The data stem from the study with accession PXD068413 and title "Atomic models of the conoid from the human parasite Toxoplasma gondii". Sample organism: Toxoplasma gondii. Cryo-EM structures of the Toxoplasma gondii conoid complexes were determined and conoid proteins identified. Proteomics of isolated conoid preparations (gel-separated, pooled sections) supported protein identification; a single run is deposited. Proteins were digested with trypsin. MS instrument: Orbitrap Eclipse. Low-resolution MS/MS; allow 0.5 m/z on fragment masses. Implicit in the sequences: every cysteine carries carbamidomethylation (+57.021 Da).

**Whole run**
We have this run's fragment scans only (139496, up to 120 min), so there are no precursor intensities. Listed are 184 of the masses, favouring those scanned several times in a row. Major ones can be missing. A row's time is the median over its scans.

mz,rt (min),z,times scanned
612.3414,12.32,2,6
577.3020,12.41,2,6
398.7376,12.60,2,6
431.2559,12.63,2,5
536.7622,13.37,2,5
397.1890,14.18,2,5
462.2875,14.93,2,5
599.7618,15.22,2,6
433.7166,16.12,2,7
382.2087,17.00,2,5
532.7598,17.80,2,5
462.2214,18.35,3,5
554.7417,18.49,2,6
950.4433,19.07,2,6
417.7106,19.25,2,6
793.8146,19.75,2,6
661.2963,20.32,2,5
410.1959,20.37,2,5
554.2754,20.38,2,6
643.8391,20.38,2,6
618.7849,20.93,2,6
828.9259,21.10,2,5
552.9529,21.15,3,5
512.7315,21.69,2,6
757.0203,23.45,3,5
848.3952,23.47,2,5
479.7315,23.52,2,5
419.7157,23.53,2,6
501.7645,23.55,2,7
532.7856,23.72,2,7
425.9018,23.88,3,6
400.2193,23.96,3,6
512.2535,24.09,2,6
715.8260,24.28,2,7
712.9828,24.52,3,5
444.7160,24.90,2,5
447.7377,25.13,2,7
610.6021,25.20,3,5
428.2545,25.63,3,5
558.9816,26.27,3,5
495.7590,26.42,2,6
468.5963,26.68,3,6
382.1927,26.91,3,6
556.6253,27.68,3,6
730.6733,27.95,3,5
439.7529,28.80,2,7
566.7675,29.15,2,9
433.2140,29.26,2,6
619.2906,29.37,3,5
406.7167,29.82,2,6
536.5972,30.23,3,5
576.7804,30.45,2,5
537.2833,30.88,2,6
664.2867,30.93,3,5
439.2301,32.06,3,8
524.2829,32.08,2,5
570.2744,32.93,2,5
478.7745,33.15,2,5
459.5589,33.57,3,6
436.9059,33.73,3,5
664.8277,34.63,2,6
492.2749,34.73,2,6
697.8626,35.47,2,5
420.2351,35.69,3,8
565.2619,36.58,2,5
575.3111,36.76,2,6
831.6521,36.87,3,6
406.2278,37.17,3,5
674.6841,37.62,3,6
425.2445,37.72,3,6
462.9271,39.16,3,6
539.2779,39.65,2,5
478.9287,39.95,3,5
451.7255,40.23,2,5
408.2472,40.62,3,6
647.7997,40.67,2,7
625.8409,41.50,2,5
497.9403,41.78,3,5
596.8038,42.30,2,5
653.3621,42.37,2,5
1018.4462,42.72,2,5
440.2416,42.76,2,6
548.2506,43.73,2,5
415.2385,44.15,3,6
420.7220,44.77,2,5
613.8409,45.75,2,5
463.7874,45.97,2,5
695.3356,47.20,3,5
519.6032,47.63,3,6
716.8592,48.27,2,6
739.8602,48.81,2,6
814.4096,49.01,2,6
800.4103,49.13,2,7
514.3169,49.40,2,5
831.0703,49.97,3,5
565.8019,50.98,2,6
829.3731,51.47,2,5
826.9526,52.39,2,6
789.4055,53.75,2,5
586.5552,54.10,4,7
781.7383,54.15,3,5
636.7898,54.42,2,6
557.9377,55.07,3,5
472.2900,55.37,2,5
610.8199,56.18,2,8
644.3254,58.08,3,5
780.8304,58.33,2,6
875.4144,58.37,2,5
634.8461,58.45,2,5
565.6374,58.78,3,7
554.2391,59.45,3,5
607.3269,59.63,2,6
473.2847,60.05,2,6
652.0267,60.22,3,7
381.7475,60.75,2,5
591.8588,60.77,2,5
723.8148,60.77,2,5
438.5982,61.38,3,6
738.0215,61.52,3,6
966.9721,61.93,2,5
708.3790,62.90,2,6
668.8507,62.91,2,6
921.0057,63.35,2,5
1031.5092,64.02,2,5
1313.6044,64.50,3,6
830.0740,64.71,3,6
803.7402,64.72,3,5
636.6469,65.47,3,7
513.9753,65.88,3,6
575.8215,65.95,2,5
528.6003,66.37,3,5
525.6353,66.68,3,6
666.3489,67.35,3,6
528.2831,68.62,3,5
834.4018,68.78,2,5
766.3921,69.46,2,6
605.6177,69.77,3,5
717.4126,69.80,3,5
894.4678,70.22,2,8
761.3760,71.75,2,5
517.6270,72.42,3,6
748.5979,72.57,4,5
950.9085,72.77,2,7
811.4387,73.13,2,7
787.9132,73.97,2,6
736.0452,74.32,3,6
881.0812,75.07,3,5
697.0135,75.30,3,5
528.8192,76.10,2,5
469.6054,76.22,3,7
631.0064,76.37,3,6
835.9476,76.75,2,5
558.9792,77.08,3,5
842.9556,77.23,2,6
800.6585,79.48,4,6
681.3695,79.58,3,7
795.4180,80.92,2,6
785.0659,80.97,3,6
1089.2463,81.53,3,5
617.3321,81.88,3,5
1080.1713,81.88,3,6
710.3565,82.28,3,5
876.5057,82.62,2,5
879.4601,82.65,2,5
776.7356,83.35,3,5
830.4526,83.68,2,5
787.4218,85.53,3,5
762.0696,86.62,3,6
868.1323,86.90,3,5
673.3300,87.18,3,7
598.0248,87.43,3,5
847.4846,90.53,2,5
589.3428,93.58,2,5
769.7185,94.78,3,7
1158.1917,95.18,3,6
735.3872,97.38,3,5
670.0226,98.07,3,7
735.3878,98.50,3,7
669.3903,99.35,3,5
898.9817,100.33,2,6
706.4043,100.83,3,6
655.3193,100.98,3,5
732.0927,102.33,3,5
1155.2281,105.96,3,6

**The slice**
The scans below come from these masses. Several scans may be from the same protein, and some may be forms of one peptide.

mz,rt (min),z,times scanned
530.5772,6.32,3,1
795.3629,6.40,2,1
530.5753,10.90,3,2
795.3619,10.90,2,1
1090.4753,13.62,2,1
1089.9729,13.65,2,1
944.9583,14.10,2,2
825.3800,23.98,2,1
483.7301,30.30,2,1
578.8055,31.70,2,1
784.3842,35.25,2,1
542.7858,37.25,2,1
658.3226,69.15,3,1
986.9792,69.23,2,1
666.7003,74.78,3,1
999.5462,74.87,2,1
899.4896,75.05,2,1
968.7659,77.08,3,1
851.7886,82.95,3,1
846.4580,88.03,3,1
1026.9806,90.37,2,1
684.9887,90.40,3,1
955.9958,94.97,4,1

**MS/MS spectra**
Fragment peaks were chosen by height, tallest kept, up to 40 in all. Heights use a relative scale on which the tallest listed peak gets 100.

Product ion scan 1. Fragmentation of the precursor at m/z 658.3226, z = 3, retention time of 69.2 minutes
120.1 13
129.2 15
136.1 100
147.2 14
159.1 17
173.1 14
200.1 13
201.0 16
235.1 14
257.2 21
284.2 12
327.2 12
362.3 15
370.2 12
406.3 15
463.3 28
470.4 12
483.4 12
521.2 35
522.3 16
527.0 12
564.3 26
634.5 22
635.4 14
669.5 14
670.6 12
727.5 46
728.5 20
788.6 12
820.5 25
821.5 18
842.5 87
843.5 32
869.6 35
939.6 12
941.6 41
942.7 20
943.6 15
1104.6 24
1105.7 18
ID: AQGLIADAEYVDYTTSQK
Probability correct: 0.99
Other contenders: none
Peak labels:
120.1 13 ?
129.2 15 y1-H2O+ or b3++
136.1 100 imm Y
147.2 14 y1+
159.1 17 ?
173.1 14 ?
200.1 13 b2+
201.0 16 ?
235.1 14 ?
257.2 21 b3+
284.2 12 ?
327.2 12 ?
362.3 15 y3+
370.2 12 b4+
406.3 15 ?
463.3 28 y4+
470.4 12 ?
483.4 12 b5+
521.2 35 ?
522.3 16 ?
527.0 12 ?
564.3 26 y5+
634.5 22 ?
635.4 14 ?
669.5 14 b7+
670.6 12 ?
727.5 46 y6+
728.5 20 y6+ isotope
788.6 12 ?
820.5 25 ?
821.5 18 ?
842.5 87 y7+
843.5 32 y7+ isotope
869.6 35 b9+
939.6 12 ?
941.6 41 y8+
942.7 20 y8+ isotope
943.6 15 ?
1104.6 24 y9+
1105.7 18 y9+ isotope

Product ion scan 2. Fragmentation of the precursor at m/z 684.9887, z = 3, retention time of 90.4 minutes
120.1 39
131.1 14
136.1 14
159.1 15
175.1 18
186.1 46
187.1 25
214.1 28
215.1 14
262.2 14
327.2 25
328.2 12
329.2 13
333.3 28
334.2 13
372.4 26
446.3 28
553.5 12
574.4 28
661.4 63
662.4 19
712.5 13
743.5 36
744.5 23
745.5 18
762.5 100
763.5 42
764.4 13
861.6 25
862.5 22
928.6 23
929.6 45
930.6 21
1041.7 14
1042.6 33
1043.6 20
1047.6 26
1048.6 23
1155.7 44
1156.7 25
ID: SATSFSDYFGEVTSQIASR
Probability correct: 0.99
Other contenders: none
Peak labels:
120.1 39 imm F
131.1 14 a2+
136.1 14 imm Y
159.1 15 b2+
175.1 18 y1+
186.1 46 ?
187.1 25 ?
214.1 28 ?
215.1 14 ?
262.2 14 y2+
327.2 25 ?
328.2 12 ?
329.2 13 b4-H2O+
333.3 28 y3+
334.2 13 ?
372.4 26 ?
446.3 28 y4+
553.5 12 ?
574.4 28 y5+
661.4 63 y6+
662.4 19 y6+ isotope
712.5 13 ?
743.5 36 ?
744.5 23 ?
745.5 18 ?
762.5 100 y7+
763.5 42 y7+ isotope
764.4 13 ?
861.6 25 y8+
862.5 22 ?
928.6 23 ?
929.6 45 ?
930.6 21 ?
1041.7 14 ?
1042.6 33 ?
1043.6 20 ?
1047.6 26 y10+
1048.6 23 ?
1155.7 44 ?
1156.7 25 ?

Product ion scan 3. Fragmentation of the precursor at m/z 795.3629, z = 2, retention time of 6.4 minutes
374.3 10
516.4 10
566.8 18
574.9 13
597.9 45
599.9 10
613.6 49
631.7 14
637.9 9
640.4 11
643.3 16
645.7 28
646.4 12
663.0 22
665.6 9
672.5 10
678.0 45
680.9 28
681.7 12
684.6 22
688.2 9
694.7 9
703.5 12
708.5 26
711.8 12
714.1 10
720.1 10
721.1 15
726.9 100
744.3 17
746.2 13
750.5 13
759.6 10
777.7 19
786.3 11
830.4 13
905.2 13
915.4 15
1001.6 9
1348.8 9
ID: IEGNSSSSETASHQR
Probability correct: 0.90
Other contenders: none
Peak labels:
374.3 10 ?
516.4 10 ?
566.8 18 ?
574.9 13 ?
597.9 45 ?
599.9 10 ?
613.6 49 ?
631.7 14 ?
637.9 9 ?
640.4 11 ?
643.3 16 ?
645.7 28 ?
646.4 12 ?
663.0 22 ?
665.6 9 ?
672.5 10 ?
678.0 45 ?
680.9 28 ?
681.7 12 ?
684.6 22 ?
688.2 9 ?
694.7 9 ?
703.5 12 ?
708.5 26 b14++
711.8 12 ?
714.1 10 ?
720.1 10 ?
721.1 15 ?
726.9 100 ?
744.3 17 b8-H2O+
746.2 13 ?
750.5 13 ?
759.6 10 ?
777.7 19 ?
786.3 11 parent-H2O++
830.4 13 ?
905.2 13 ?
915.4 15 y8+
1001.6 9 ?
1348.8 9 ?

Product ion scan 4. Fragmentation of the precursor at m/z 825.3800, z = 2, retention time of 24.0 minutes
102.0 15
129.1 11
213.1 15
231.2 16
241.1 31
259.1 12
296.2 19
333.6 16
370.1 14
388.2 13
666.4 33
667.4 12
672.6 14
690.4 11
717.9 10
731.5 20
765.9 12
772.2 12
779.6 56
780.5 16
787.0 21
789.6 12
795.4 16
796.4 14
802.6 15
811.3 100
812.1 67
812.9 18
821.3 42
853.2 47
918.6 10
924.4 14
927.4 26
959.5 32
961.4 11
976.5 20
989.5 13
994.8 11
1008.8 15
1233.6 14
ID: SESLEDAEVEEERK
Probability correct: 0.90
Other contenders: none
Peak labels:
102.0 15 ?
129.1 11 y1-H2O+
213.1 15 ?
231.2 16 ?
241.1 31 ?
259.1 12 ?
296.2 19 ?
333.6 16 ?
370.1 14 ?
388.2 13 ?
666.4 33 ?
667.4 12 ?
672.6 14 ?
690.4 11 y5+
717.9 10 ?
731.5 20 ?
765.9 12 ?
772.2 12 ?
779.6 56 ?
780.5 16 ?
787.0 21 ?
789.6 12 y6+
795.4 16 ?
796.4 14 ?
802.6 15 ?
811.3 100 ?
812.1 67 ?
812.9 18 ?
821.3 42 ?
853.2 47 ?
918.6 10 y7+
924.4 14 ?
927.4 26 ?
959.5 32 ?
961.4 11 ?
976.5 20 ?
989.5 13 y8+
994.8 11 ?
1008.8 15 ?
1233.6 14 y10+

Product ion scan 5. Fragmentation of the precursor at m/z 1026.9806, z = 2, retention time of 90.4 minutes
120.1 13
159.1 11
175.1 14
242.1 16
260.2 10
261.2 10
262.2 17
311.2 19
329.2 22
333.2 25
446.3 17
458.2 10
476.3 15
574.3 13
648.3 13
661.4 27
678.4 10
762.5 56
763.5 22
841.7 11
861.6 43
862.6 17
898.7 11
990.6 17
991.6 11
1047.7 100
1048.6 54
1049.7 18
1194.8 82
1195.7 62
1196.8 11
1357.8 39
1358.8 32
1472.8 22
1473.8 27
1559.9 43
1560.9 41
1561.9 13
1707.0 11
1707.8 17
Same neutral mass as scan 2, at another charge and at about the same time. Shared peaks include scan 2's y2+, y3+, y4+, y5+, y6+, y7+, y8+ and y10+.
ID: SATSFSDYFGEVTSQIASR
Probability correct: 0.99
Other contenders: none
Peak labels:
120.1 13 imm F
159.1 11 b2+
175.1 14 y1+
242.1 16 b3-H2O+
260.2 10 b3+
261.2 10 ?
262.2 17 y2+
311.2 19 ?
329.2 22 b4-H2O+
333.2 25 y3+
446.3 17 y4+
458.2 10 ?
476.3 15 b5-H2O+
574.3 13 y5+
648.3 13 ?
661.4 27 y6+
678.4 10 b7-H2O+
762.5 56 y7+
763.5 22 y7+ isotope
841.7 11 ?
861.6 43 y8+
862.6 17 y8+ isotope
898.7 11 ?
990.6 17 y9+
991.6 11 y9+ isotope
1047.7 100 y10+
1048.6 54 y10+ isotope
1049.7 18 ?
1194.8 82 y11+
1195.7 62 y11+ isotope
1196.8 11 ?
1357.8 39 y12+
1358.8 32 y12+ isotope
1472.8 22 y13+
1473.8 27 ?
1559.9 43 y14+
1560.9 41 y14+ isotope
1561.9 13 ?
1707.0 11 y15+
1707.8 17 ?

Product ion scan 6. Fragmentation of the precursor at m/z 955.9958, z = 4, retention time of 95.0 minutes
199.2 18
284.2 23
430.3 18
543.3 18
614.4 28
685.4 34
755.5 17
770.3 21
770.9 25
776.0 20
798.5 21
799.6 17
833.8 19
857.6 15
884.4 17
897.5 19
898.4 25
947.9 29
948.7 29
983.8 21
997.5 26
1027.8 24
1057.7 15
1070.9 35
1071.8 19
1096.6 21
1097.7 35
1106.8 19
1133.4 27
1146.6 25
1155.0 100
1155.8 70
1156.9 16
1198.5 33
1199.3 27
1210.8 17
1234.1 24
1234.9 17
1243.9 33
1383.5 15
ID: VLLELAM[Oxidation]AVTPSLASPASSATQDEVPTSFYRPEVAR with an M+1 precursor
Probability correct: 0.85
Other contenders: VLLELAM[Oxidation]AVTPSLASPASSATQ[Deamidated]DEVPTSFYRPEVAR - 0.05
A deamidated peptide is hard to tell from a heavier isotope of the unmodified one.
Peak labels (first sequence):
199.2 18 ?
284.2 23 ?
430.3 18 ?
543.3 18 ?
614.4 28 ?
685.4 34 y18+++
755.5 17 ?
770.3 21 y21+++
770.9 25 ?
776.0 20 y13++
798.5 21 ?
799.6 17 ?
833.8 19 ?
857.6 15 b8+
884.4 17 b18++
897.5 19 y15++
898.4 25 ?
947.9 29 ?
948.7 29 ?
983.8 21 y17++
997.5 26 ?
1027.8 24 ?
1057.7 15 b10+
1070.9 35 y19++
1071.8 19 ?
1096.6 21 ?
1097.7 35 ?
1106.8 19 ?
1133.4 27 ?
1146.6 25 ?
1155.0 100 y21++
1155.8 70 ?
1156.9 16 ?
1198.5 33 y22++
1199.3 27 ?
1210.8 17 ?
1234.1 24 y23++
1234.9 17 ?
1243.9 33 ?
1383.5 15 b28-H2O++

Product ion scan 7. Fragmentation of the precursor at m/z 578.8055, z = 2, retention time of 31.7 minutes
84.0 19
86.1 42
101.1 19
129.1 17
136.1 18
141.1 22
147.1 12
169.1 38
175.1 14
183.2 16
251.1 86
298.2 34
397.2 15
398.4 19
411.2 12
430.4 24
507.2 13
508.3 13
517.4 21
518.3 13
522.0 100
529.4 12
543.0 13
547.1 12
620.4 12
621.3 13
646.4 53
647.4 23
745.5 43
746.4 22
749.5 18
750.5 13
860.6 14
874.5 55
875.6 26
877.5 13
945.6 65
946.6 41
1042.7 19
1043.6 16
ID: IPAEVEAAAER with an M+1 precursor
Probability correct: 0.99
Other contenders: none
Peak labels:
84.0 19 ?
86.1 42 ?
101.1 19 ?
129.1 17 ?
136.1 18 ?
141.1 22 ?
147.1 12 ?
169.1 38 ?
175.1 14 y1+
183.2 16 a2+
251.1 86 ?
298.2 34 ?
397.2 15 ?
398.4 19 ?
411.2 12 b4+
430.4 24 ?
507.2 13 ?
508.3 13 ?
517.4 21 y5+
518.3 13 ?
522.0 100 y10++
529.4 12 ?
543.0 13 ?
547.1 12 ?
620.4 12 ?
621.3 13 ?
646.4 53 y6+
647.4 23 y6+ isotope
745.5 43 y7+
746.4 22 y7+ isotope
749.5 18 ?
750.5 13 ?
860.6 14 ?
874.5 55 y8+
875.6 26 y8+ isotope
877.5 13 ?
945.6 65 y9+
946.6 41 y9+ isotope
1042.7 19 y10+
1043.6 16 y10+ isotope

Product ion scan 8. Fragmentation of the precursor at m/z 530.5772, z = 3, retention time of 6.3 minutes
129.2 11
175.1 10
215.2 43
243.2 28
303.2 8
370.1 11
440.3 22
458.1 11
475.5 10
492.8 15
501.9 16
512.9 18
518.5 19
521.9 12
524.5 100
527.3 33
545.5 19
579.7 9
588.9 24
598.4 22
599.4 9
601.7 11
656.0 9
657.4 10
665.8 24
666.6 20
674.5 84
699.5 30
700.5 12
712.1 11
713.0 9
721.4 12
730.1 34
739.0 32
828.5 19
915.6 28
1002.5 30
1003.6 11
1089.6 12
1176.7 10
ID: IEGNSSSSETASHQR
Probability correct: 0.99
Other contenders: none
Peak labels:
129.2 11 ?
175.1 10 y1+
215.2 43 a2+
243.2 28 b2+
303.2 8 y2+
370.1 11 ?
440.3 22 y3+
458.1 11 y8++
475.5 10 ?
492.8 15 ?
501.9 16 y9++
512.9 18 ?
518.5 19 ?
521.9 12 ?
524.5 100 parent-H2O+++
527.3 33 y4+
545.5 19 y10++
579.7 9 ?
588.9 24 y11++
598.4 22 y5+
599.4 9 y5+ isotope
601.7 11 ?
656.0 9 ?
657.4 10 b7-H2O+
665.8 24 ?
666.6 20 ?
674.5 84 y13++
699.5 30 y6+
700.5 12 y6+ isotope
712.1 11 ?
713.0 9 ?
721.4 12 ?
730.1 34 y14-H2O++
739.0 32 y14++
828.5 19 y7+
915.6 28 y8+
1002.5 30 y9+
1003.6 11 y9+ isotope
1089.6 12 y10+
1176.7 10 y11+

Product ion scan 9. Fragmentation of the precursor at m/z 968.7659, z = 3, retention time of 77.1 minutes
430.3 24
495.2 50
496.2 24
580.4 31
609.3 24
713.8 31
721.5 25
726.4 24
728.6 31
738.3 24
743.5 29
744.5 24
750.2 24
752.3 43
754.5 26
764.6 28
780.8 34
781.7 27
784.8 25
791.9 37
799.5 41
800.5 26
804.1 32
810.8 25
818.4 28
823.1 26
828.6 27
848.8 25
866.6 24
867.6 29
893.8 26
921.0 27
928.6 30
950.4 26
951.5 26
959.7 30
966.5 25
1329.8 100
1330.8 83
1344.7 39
ID: HVCAFLAEM[Oxidation]EENIGSSM[Oxidation]TTEAFLER
Probability correct: 0.90
Other contenders: none
Peak labels:
430.3 24 ?
495.2 50 ?
496.2 24 ?
580.4 31 ?
609.3 24 ?
713.8 31 ?
721.5 25 ?
726.4 24 ?
728.6 31 b6+
738.3 24 ?
743.5 29 ?
744.5 24 ?
750.2 24 ?
752.3 43 ?
754.5 26 ?
764.6 28 y6+
780.8 34 b13++
781.7 27 ?
784.8 25 ?
791.9 37 ?
799.5 41 b7+
800.5 26 b7+ isotope
804.1 32 ?
810.8 25 ?
818.4 28 ?
823.1 26 ?
828.6 27 ?
848.8 25 ?
866.6 24 ?
867.6 29 ?
893.8 26 ?
921.0 27 ?
928.6 30 b8+
950.4 26 ?
951.5 26 ?
959.7 30 ?
966.5 25 y8+
1329.8 100 ?
1330.8 83 ?
1344.7 39 y12+

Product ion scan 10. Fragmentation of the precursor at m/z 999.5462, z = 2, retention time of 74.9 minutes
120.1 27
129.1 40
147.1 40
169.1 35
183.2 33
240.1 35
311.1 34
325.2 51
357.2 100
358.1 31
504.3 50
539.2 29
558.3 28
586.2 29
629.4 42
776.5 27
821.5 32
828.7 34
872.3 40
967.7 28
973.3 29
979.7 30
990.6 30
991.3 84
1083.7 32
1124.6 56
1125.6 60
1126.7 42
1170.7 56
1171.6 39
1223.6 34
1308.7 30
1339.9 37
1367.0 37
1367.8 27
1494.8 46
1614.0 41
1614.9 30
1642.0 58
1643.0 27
ID: RVPEICQSLSPVQFPIK
Probability correct: 0.99
Other contenders: none
Peak labels:
120.1 27 imm F
129.1 40 a1+ or y1-H2O+
147.1 40 y1+
169.1 35 ?
183.2 33 ?
240.1 35 ?
311.1 34 ?
325.2 51 a3+
357.2 100 y3+
358.1 31 y3+ isotope
504.3 50 y4+
539.2 29 ?
558.3 28 y10++
586.2 29 b10++
629.4 42 ?
776.5 27 ?
821.5 32 b14++
828.7 34 y7+
872.3 40 y15++
967.7 28 ?
973.3 29 ?
979.7 30 ?
990.6 30 parent-H2O++
991.3 84 ?
1083.7 32 b9+
1124.6 56 ?
1125.6 60 ?
1126.7 42 ?
1170.7 56 b10+
1171.6 39 b10+ isotope
1223.6 34 ?
1308.7 30 ?
1339.9 37 ?
1367.0 37 b12+
1367.8 27 b12+ isotope
1494.8 46 b13+
1614.0 41 ?
1614.9 30 ?
1642.0 58 b14+
1643.0 27 b14+ isotope

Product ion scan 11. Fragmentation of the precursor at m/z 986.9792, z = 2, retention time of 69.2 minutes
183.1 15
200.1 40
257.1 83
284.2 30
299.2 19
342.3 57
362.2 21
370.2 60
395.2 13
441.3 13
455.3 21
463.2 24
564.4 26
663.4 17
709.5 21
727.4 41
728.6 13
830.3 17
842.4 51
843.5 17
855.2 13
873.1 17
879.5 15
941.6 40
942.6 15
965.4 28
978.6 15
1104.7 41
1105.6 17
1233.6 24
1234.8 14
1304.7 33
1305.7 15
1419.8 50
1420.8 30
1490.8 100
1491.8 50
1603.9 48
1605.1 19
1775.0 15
Same neutral mass as scan 1, at another charge and at about the same time. The peaks in common include scan 1's b4+, y3+, y4+, y5+, y6+, y7+, y8+ and y9+.
ID: AQGLIADAEYVDYTTSQK
Probability correct: 0.99
Other contenders: none
Peak labels:
183.1 15 b2-NH3+
200.1 40 b2+
257.1 83 b3+
284.2 30 ?
299.2 19 ?
342.3 57 a4+
362.2 21 y3+
370.2 60 b4+
395.2 13 ?
441.3 13 ?
455.3 21 a5+
463.2 24 y4+
564.4 26 y5+
663.4 17 ?
709.5 21 y6-H2O+
727.4 41 y6+
728.6 13 ?
830.3 17 ?
842.4 51 y7+
843.5 17 y7+ isotope
855.2 13 ?
873.1 17 ?
879.5 15 ?
941.6 40 y8+
942.6 15 y8+ isotope
965.4 28 ?
978.6 15 ?
1104.7 41 y9+
1105.6 17 y9+ isotope
1233.6 24 y10+
1234.8 14 y10+ isotope
1304.7 33 y11+
1305.7 15 y11+ isotope
1419.8 50 y12+
1420.8 30 y12+ isotope
1490.8 100 y13+
1491.8 50 y13+ isotope
1603.9 48 y14+
1605.1 19 ?
1775.0 15 ?

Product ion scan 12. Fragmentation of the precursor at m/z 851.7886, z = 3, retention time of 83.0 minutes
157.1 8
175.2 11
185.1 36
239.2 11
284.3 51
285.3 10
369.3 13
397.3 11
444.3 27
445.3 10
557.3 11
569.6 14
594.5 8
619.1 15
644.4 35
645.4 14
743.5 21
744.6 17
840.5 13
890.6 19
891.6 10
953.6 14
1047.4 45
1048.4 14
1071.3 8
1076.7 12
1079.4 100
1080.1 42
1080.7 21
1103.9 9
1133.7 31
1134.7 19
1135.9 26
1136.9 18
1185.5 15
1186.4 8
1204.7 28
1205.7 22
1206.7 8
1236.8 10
ID: LAVLPQRPDM[Oxidation]VIAGGEFVSLPGDR
Probability correct: 0.99
Other contenders: none
Peak labels:
157.1 8 y1-H2O+ or a2+
175.2 11 y1+
185.1 36 b2+
239.2 11 ?
284.3 51 b3+
285.3 10 ?
369.3 13 a4+
397.3 11 b4+
444.3 27 y4+
445.3 10 y4+ isotope
557.3 11 y5+
569.6 14 b10++
594.5 8 ?
619.1 15 b11++
644.4 35 y6+
645.4 14 y6+ isotope
743.5 21 y7+
744.6 17 ?
840.5 13 ?
890.6 19 y8+
891.6 10 y8+ isotope
953.6 14 ?
1047.4 45 ?
1048.4 14 ?
1071.3 8 ?
1076.7 12 y10+
1079.4 100 y20++
1080.1 42 ?
1080.7 21 ?
1103.9 9 ?
1133.7 31 y11+
1134.7 19 y11+ isotope
1135.9 26 y21++
1136.9 18 ?
1185.5 15 y22++
1186.4 8 ?
1204.7 28 y12+
1205.7 22 y12+ isotope
1206.7 8 ?
1236.8 10 b11+

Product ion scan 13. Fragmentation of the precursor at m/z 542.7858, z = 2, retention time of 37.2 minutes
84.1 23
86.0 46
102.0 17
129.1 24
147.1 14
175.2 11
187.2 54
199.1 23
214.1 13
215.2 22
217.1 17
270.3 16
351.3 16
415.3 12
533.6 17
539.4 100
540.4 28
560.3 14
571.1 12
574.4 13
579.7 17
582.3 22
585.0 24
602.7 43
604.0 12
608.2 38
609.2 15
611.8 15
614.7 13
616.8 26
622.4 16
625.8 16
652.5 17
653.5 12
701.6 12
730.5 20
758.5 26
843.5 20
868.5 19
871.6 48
ID: ESSELPLGPR
Probability correct: 0.90
Other contenders: none
Peak labels:
84.1 23 ?
86.0 46 imm L/I
102.0 17 a1+
129.1 24 ?
147.1 14 ?
175.2 11 y1+
187.2 54 ?
199.1 23 b2-H2O+
214.1 13 ?
215.2 22 ?
217.1 17 b2+
270.3 16 y5++
351.3 16 ?
415.3 12 b4-H2O+
533.6 17 parent-H2O++
539.4 100 y5+
540.4 28 y5+ isotope
560.3 14 ?
571.1 12 ?
574.4 13 ?
579.7 17 ?
582.3 22 ?
585.0 24 ?
602.7 43 ?
604.0 12 ?
608.2 38 ?
609.2 15 ?
611.8 15 ?
614.7 13 ?
616.8 26 ?
622.4 16 ?
625.8 16 ?
652.5 17 y6+
653.5 12 ?
701.6 12 ?
730.5 20 ?
758.5 26 ?
843.5 20 ?
868.5 19 y8+
871.6 48 ?

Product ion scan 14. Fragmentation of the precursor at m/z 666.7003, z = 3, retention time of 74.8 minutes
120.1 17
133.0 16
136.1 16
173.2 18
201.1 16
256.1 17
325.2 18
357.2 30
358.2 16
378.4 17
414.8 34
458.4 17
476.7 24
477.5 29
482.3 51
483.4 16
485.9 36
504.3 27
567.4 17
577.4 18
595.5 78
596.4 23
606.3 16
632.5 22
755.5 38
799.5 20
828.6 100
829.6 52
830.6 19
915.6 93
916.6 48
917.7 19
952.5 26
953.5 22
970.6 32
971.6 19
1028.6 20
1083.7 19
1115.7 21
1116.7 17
The same neutral mass as scan 10, at another charge and at about the same time. Shared peaks include that scan's b9+, y3+, y4+ and y7+.
ID: RVPEICQSLSPVQFPIK
Probability correct: 0.99
Other contenders: none
Peak labels:
120.1 17 imm F
133.0 16 ?
136.1 16 ?
173.2 18 ?
201.1 16 ?
256.1 17 b2+
325.2 18 ?
357.2 30 y3+
358.2 16 ?
378.4 17 b6++
414.8 34 y7++
458.4 17 y8++
476.7 24 ?
477.5 29 ?
482.3 51 b4+
483.4 16 b4+ isotope
485.9 36 b8++
504.3 27 y4+
567.4 17 ?
577.4 18 ?
595.5 78 b5+
596.4 23 b5+ isotope
606.3 16 ?
632.5 22 y5+
755.5 38 b6+
799.5 20 ?
828.6 100 y7+
829.6 52 y7+ isotope
830.6 19 ?
915.6 93 y8+
916.6 48 y8+ isotope
917.7 19 ?
952.5 26 ?
953.5 22 ?
970.6 32 b8+
971.6 19 b8+ isotope
1028.6 20 y9+
1083.7 19 b9+
1115.7 21 y10+
1116.7 17 y10+ isotope

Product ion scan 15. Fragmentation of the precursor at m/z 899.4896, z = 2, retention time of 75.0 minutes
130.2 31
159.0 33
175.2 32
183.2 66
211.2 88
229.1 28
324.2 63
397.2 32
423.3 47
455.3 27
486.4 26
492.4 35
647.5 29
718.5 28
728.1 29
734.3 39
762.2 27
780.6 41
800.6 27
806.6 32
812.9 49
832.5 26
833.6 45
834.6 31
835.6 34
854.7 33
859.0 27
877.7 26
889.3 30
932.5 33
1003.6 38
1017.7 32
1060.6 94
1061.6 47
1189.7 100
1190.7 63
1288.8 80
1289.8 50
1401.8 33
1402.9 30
ID: SVPIIVEGAVDASGQSLR
Probability correct: 0.99
Other contenders: none
Peak labels:
130.2 31 ?
159.0 33 a2+
175.2 32 y1+
183.2 66 ?
211.2 88 ?
229.1 28 ?
324.2 63 ?
397.2 32 b4+
423.3 47 ?
455.3 27 ?
486.4 26 y4-NH3+
492.4 35 b5-H2O+
647.5 29 y6+
718.5 28 y7+
728.1 29 ?
734.3 39 ?
762.2 27 ?
780.6 41 ?
800.6 27 ?
806.6 32 y16++
812.9 49 ?
832.5 26 ?
833.6 45 y8+
834.6 31 y8+ isotope
835.6 34 ?
854.7 33 ?
859.0 27 ?
877.7 26 ?
889.3 30 ?
932.5 33 y9+
1003.6 38 y10+
1017.7 32 ?
1060.6 94 y11+
1061.6 47 y11+ isotope
1189.7 100 y12+
1190.7 63 y12+ isotope
1288.8 80 y13+
1289.8 50 y13+ isotope
1401.8 33 y14+
1402.9 30 y14+ isotope

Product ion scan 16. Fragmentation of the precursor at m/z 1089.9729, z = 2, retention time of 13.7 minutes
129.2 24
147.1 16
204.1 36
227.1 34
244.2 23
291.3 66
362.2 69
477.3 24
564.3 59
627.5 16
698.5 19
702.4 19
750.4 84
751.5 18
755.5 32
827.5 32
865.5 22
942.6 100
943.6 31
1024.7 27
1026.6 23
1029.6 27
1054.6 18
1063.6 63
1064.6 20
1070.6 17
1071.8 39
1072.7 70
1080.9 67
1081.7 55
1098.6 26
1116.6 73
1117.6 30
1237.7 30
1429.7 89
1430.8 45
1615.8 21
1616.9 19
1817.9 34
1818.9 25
ID: SRPNATAEDSSPTDGESDASGK
Probability correct: 0.99
Other contenders: none
Peak labels:
129.2 24 y1-H2O+
147.1 16 y1+
204.1 36 y2+
227.1 34 b2-NH3+
244.2 23 b2+
291.3 66 y3+
362.2 69 y4+
477.3 24 y5+
564.3 59 y6+
627.5 16 b6+
698.5 19 b7+
702.4 19 ?
750.4 84 y8+
751.5 18 y8+ isotope
755.5 32 ?
827.5 32 b8+
865.5 22 y9+
942.6 100 b9+
943.6 31 b9+ isotope
1024.7 27 ?
1026.6 23 ?
1029.6 27 b10+
1054.6 18 ?
1063.6 63 y11+
1064.6 20 y11+ isotope
1070.6 17 ?
1071.8 39 ?
1072.7 70 ?
1080.9 67 parent-H2O++
1081.7 55 ?
1098.6 26 b11-H2O+
1116.6 73 b11+
1117.6 30 b11+ isotope
1237.7 30 y13+
1429.7 89 b14+
1430.8 45 b14+ isotope
1615.8 21 b16+
1616.9 19 b16+ isotope
1817.9 34 b18+
1818.9 25 b18+ isotope

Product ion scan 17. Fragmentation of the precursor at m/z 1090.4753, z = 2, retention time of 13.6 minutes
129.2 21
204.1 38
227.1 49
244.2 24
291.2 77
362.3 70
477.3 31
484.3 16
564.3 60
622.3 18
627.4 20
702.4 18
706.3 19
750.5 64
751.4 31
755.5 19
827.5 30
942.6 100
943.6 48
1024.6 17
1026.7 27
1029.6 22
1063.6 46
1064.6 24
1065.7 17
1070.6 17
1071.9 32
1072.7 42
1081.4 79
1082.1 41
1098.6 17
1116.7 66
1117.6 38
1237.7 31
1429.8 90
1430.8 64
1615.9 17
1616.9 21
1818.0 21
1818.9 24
ID: SRPNATAEDSSPTDGESDASGK with an M+1 precursor
Probability correct: 0.99
Other contenders: none
Peak labels:
129.2 21 y1-H2O+
204.1 38 y2+
227.1 49 b2-NH3+
244.2 24 b2+
291.2 77 y3+
362.3 70 y4+
477.3 31 y5+
484.3 16 ?
564.3 60 y6+
622.3 18 ?
627.4 20 b6+
702.4 18 ?
706.3 19 ?
750.5 64 y8+
751.4 31 y8+ isotope
755.5 19 ?
827.5 30 b8+
942.6 100 b9+
943.6 48 b9+ isotope
1024.6 17 ?
1026.7 27 ?
1029.6 22 b10+
1063.6 46 y11+
1064.6 24 y11+ isotope
1065.7 17 ?
1070.6 17 ?
1071.9 32 ?
1072.7 42 ?
1081.4 79 parent-H2O++
1082.1 41 ?
1098.6 17 b11-H2O+
1116.7 66 b11+
1117.6 38 b11+ isotope
1237.7 31 y13+
1429.8 90 b14+
1430.8 64 b14+ isotope
1615.9 17 b16+
1616.9 21 b16+ isotope
1818.0 21 b18+
1818.9 24 b18+ isotope

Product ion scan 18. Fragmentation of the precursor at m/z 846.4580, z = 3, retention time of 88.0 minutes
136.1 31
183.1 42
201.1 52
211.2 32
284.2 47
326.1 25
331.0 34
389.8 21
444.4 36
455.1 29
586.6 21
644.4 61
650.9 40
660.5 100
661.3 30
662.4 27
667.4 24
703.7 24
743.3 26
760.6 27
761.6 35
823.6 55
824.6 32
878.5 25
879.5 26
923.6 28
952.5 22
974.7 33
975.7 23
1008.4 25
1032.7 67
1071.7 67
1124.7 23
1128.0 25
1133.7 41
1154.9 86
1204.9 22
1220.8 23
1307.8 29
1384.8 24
Compared with scan 12, this peptide measures about 15.99 Da lighter. Shared peaks include scan 12's b3+, y4+, y6+, y7+ and y11+. Moved by the same mass, divided by the ion's charge: that scan's b11+ to 1220.8, y21++ to 1128.0.
ID: LAVLPQRPDMVIAGGEFVSLPGDR
Probability correct: 0.90
Other contenders: none
Peak labels:
136.1 31 ?
183.1 42 ?
201.1 52 ?
211.2 32 ?
284.2 47 b3+
326.1 25 ?
331.0 34 ?
389.8 21 b7++
444.4 36 y4+
455.1 29 ?
586.6 21 ?
644.4 61 y6+
650.9 40 ?
660.5 100 ?
661.3 30 ?
662.4 27 ?
667.4 24 b12++
703.7 24 ?
743.3 26 y7+
760.6 27 ?
761.6 35 b7-NH3+
823.6 55 ?
824.6 32 ?
878.5 25 ?
879.5 26 ?
923.6 28 ?
952.5 22 ?
974.7 33 ?
975.7 23 ?
1008.4 25 ?
1032.7 67 ?
1071.7 67 ?
1124.7 23 b22++
1128.0 25 y21++
1133.7 41 y11+
1154.9 86 ?
1204.9 22 ?
1220.8 23 b11+
1307.8 29 ?
1384.8 24 ?

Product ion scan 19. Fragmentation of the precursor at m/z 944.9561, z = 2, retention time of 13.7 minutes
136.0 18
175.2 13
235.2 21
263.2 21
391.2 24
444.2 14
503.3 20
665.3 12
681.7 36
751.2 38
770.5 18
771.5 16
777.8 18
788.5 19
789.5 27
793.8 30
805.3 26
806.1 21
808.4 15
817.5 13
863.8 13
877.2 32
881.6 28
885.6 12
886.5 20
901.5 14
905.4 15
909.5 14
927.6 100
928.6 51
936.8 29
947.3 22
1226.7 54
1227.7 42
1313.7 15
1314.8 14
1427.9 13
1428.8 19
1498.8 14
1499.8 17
ID: YVQANSPETEAHADKTK
Probability correct: 0.90
Other contenders: none
Peak labels:
136.0 18 ?
175.2 13 ?
235.2 21 a2+
263.2 21 b2+
391.2 24 b3+
444.2 14 b4-H2O+
503.3 20 ?
665.3 12 ?
681.7 36 ?
751.2 38 ?
770.5 18 y7+
771.5 16 ?
777.8 18 ?
788.5 19 ?
789.5 27 ?
793.8 30 ?
805.3 26 ?
806.1 21 ?
808.4 15 ?
817.5 13 ?
863.8 13 y16++
877.2 32 ?
881.6 28 y8-H2O+
885.6 12 ?
886.5 20 ?
901.5 14 ?
905.4 15 ?
909.5 14 ?
927.6 100 ?
928.6 51 ?
936.8 29 ?
947.3 22 ?
1226.7 54 y11+
1227.7 42 y11+ isotope
1313.7 15 y12+
1314.8 14 y12+ isotope
1427.9 13 y13+
1428.8 19 ?
1498.8 14 y14+
1499.8 17 ?

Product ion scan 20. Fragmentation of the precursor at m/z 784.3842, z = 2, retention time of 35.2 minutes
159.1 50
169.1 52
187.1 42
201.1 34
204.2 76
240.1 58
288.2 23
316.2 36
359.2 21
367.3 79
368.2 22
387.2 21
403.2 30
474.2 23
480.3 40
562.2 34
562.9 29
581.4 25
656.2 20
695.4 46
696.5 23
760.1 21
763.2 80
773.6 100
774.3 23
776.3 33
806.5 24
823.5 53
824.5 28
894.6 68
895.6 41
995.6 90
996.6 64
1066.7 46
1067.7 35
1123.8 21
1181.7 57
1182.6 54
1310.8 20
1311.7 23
ID: VSAEDATAQNTLYGK
Probability correct: 0.99
Other contenders: none
Peak labels:
159.1 50 a2+
169.1 52 b2-H2O+
187.1 42 b2+
201.1 34 ?
204.2 76 y2+
240.1 58 ?
288.2 23 ?
316.2 36 ?
359.2 21 a4+
367.3 79 y3+
368.2 22 y3+ isotope
387.2 21 b4+
403.2 30 y7-H2O++
474.2 23 a5+
480.3 40 y4+
562.2 34 ?
562.9 29 ?
581.4 25 y5+
656.2 20 b7-H2O+ or y12++
695.4 46 y6+
696.5 23 y6+ isotope
760.1 21 ?
763.2 80 ?
773.6 100 ?
774.3 23 ?
776.3 33 parent-NH3++
806.5 24 y7-NH3+
823.5 53 y7+
824.5 28 y7+ isotope
894.6 68 y8+
895.6 41 y8+ isotope
995.6 90 y9+
996.6 64 y9+ isotope
1066.7 46 y10+
1067.7 35 y10+ isotope
1123.8 21 ?
1181.7 57 y11+
1182.6 54 ?
1310.8 20 y12+
1311.7 23 ?

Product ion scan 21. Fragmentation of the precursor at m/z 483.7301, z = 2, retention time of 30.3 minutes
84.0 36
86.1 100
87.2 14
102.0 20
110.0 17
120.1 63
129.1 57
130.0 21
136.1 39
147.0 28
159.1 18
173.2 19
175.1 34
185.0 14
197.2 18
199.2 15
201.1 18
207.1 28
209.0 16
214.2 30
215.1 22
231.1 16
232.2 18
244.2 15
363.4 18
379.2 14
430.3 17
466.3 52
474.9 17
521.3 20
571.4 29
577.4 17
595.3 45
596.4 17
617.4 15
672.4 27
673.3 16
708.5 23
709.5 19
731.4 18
ID: EELESFGR
Probability correct: 0.99
Other contenders: none
Peak labels:
84.0 36 ?
86.1 100 imm L/I
87.2 14 ?
102.0 20 ?
110.0 17 ?
120.1 63 imm F
129.1 57 ?
130.0 21 ?
136.1 39 ?
147.0 28 ?
159.1 18 ?
173.2 19 ?
175.1 34 y1+
185.0 14 ?
197.2 18 ?
199.2 15 ?
201.1 18 ?
207.1 28 ?
209.0 16 ?
214.2 30 y2-H2O+
215.1 22 ?
231.1 16 a2+
232.2 18 y2+
244.2 15 ?
363.4 18 ?
379.2 14 y3+
430.3 17 ?
466.3 52 y4+
474.9 17 parent-H2O++
521.3 20 ?
571.4 29 ?
577.4 17 y5-H2O+
595.3 45 y5+
596.4 17 y5+ isotope
617.4 15 ?
672.4 27 ?
673.3 16 ?
708.5 23 y6+
709.5 19 ?
731.4 18 ?

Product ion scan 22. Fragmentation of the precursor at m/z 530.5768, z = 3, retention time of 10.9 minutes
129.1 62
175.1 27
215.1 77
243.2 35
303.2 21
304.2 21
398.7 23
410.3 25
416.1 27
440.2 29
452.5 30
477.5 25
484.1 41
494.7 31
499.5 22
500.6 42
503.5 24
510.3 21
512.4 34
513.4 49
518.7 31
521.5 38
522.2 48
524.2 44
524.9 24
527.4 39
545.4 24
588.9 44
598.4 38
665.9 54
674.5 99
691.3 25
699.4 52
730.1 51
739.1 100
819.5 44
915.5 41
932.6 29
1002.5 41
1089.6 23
Same precursor as scan 8, but 5 min later. Shared peaks include that scan's y6+, y8+, y9+, y10+, y10++, y11++, y13++ and y14++.
ID: IEGNSSSSETASHQR
Probability correct: 0.99
Other contenders: none
Peak labels:
129.1 62 ?
175.1 27 y1+
215.1 77 a2+
243.2 35 b2+
303.2 21 y2+
304.2 21 ?
398.7 23 ?
410.3 25 ?
416.1 27 ?
440.2 29 y3+
452.5 30 ?
477.5 25 ?
484.1 41 ?
494.7 31 ?
499.5 22 ?
500.6 42 ?
503.5 24 ?
510.3 21 y4-NH3+
512.4 34 ?
513.4 49 ?
518.7 31 ?
521.5 38 ?
522.2 48 ?
524.2 44 ?
524.9 24 parent-H2O+++
527.4 39 y4+
545.4 24 y10++
588.9 44 y11++
598.4 38 y5+
665.9 54 ?
674.5 99 y13++
691.3 25 ?
699.4 52 y6+
730.1 51 ?
739.1 100 y14++
819.5 44 ?
915.5 41 y8+
932.6 29 ?
1002.5 41 y9+
1089.6 23 y10+

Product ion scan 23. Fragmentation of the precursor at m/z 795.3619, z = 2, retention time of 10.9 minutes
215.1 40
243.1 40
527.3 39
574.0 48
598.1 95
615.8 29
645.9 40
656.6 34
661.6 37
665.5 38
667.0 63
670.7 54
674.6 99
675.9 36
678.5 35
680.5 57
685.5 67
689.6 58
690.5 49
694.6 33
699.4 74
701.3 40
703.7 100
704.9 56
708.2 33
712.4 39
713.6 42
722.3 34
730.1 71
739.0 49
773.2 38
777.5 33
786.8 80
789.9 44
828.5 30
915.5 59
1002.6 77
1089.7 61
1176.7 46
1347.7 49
The same neutral mass as scan 8, in a different charge state, but 5 min later. Recurring here: that scan's y6+, y7+, y8+, y9+, y10+, y11+, y13++ and y14++.
ID: IEGNSSSSETASHQR
Probability correct: 0.99
Other contenders: none
Peak labels:
215.1 40 a2+
243.1 40 b2+
527.3 39 y4+
574.0 48 ?
598.1 95 ?
615.8 29 ?
645.9 40 y12++
656.6 34 ?
661.6 37 ?
665.5 38 ?
667.0 63 ?
670.7 54 ?
674.6 99 y13++
675.9 36 ?
678.5 35 ?
680.5 57 ?
685.5 67 ?
689.6 58 ?
690.5 49 ?
694.6 33 ?
699.4 74 y6+
701.3 40 ?
703.7 100 ?
704.9 56 ?
708.2 33 ?
712.4 39 ?
713.6 42 ?
722.3 34 ?
730.1 71 ?
739.0 49 y14++
773.2 38 ?
777.5 33 ?
786.8 80 parent-H2O++
789.9 44 ?
828.5 30 y7+
915.5 59 y8+
1002.6 77 y9+
1089.7 61 y10+
1176.7 46 y11+
1347.7 49 y13+

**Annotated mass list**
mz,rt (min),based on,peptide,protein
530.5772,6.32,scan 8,IEGNSSSSETASHQR,TLN4
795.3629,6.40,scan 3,IEGNSSSSETASHQR,TLN4
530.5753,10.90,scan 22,IEGNSSSSETASHQR,TLN4
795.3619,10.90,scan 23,IEGNSSSSETASHQR,TLN4
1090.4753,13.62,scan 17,SRPNATAEDSSPTDGESDASGK with an M+1 precursor,TLN4
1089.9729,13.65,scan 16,SRPNATAEDSSPTDGESDASGK,TLN4
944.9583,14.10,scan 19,YVQANSPETEAHADKTK,TLN4
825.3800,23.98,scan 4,SESLEDAEVEEERK,TLN4
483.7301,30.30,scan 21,EELESFGR,TLN4
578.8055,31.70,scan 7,IPAEVEAAAER with an M+1 precursor,TLN4
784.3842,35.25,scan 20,VSAEDATAQNTLYGK,TLN4
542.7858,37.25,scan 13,ESSELPLGPR,TLN4
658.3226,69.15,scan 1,AQGLIADAEYVDYTTSQK,TLN4
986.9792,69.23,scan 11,AQGLIADAEYVDYTTSQK,TLN4
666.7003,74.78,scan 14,RVPEICQSLSPVQFPIK,TLN4
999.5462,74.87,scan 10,RVPEICQSLSPVQFPIK,TLN4
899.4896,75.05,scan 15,SVPIIVEGAVDASGQSLR,TLN4
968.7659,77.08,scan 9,HVCAFLAEM[Oxidation]EENIGSSM[Oxidation]TTEAFLER,TLN4
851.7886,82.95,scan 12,LAVLPQRPDM[Oxidation]VIAGGEFVSLPGDR,TLN4
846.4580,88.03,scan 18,LAVLPQRPDMVIAGGEFVSLPGDR,TLN4
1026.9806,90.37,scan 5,SATSFSDYFGEVTSQIASR,TLN4
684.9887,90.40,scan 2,SATSFSDYFGEVTSQIASR,TLN4
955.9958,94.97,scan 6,VLLELAM[Oxidation]AVTPSLASPASSATQDEVPTSFYRPEVAR with an M+1 precursor,TLN4

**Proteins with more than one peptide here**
- Scans 1, 2, 3, 4, 5, 6, 7, 8, 9, 10, 11, 12, 13, 14, 15, 16, 17, 18, 19, 20, 21, 22 and 23: 15 peptides of Toxolysin TLN4 (TLN4, S8GMZ4). These scans cover residues 256-291, 339-367, 391-407, 489-510, 567-584, 658-681, 690-697, 798-814, 824-847, 887-901, 1171-1195, 1207-1225 and 1269-1283 of its 2340 residues.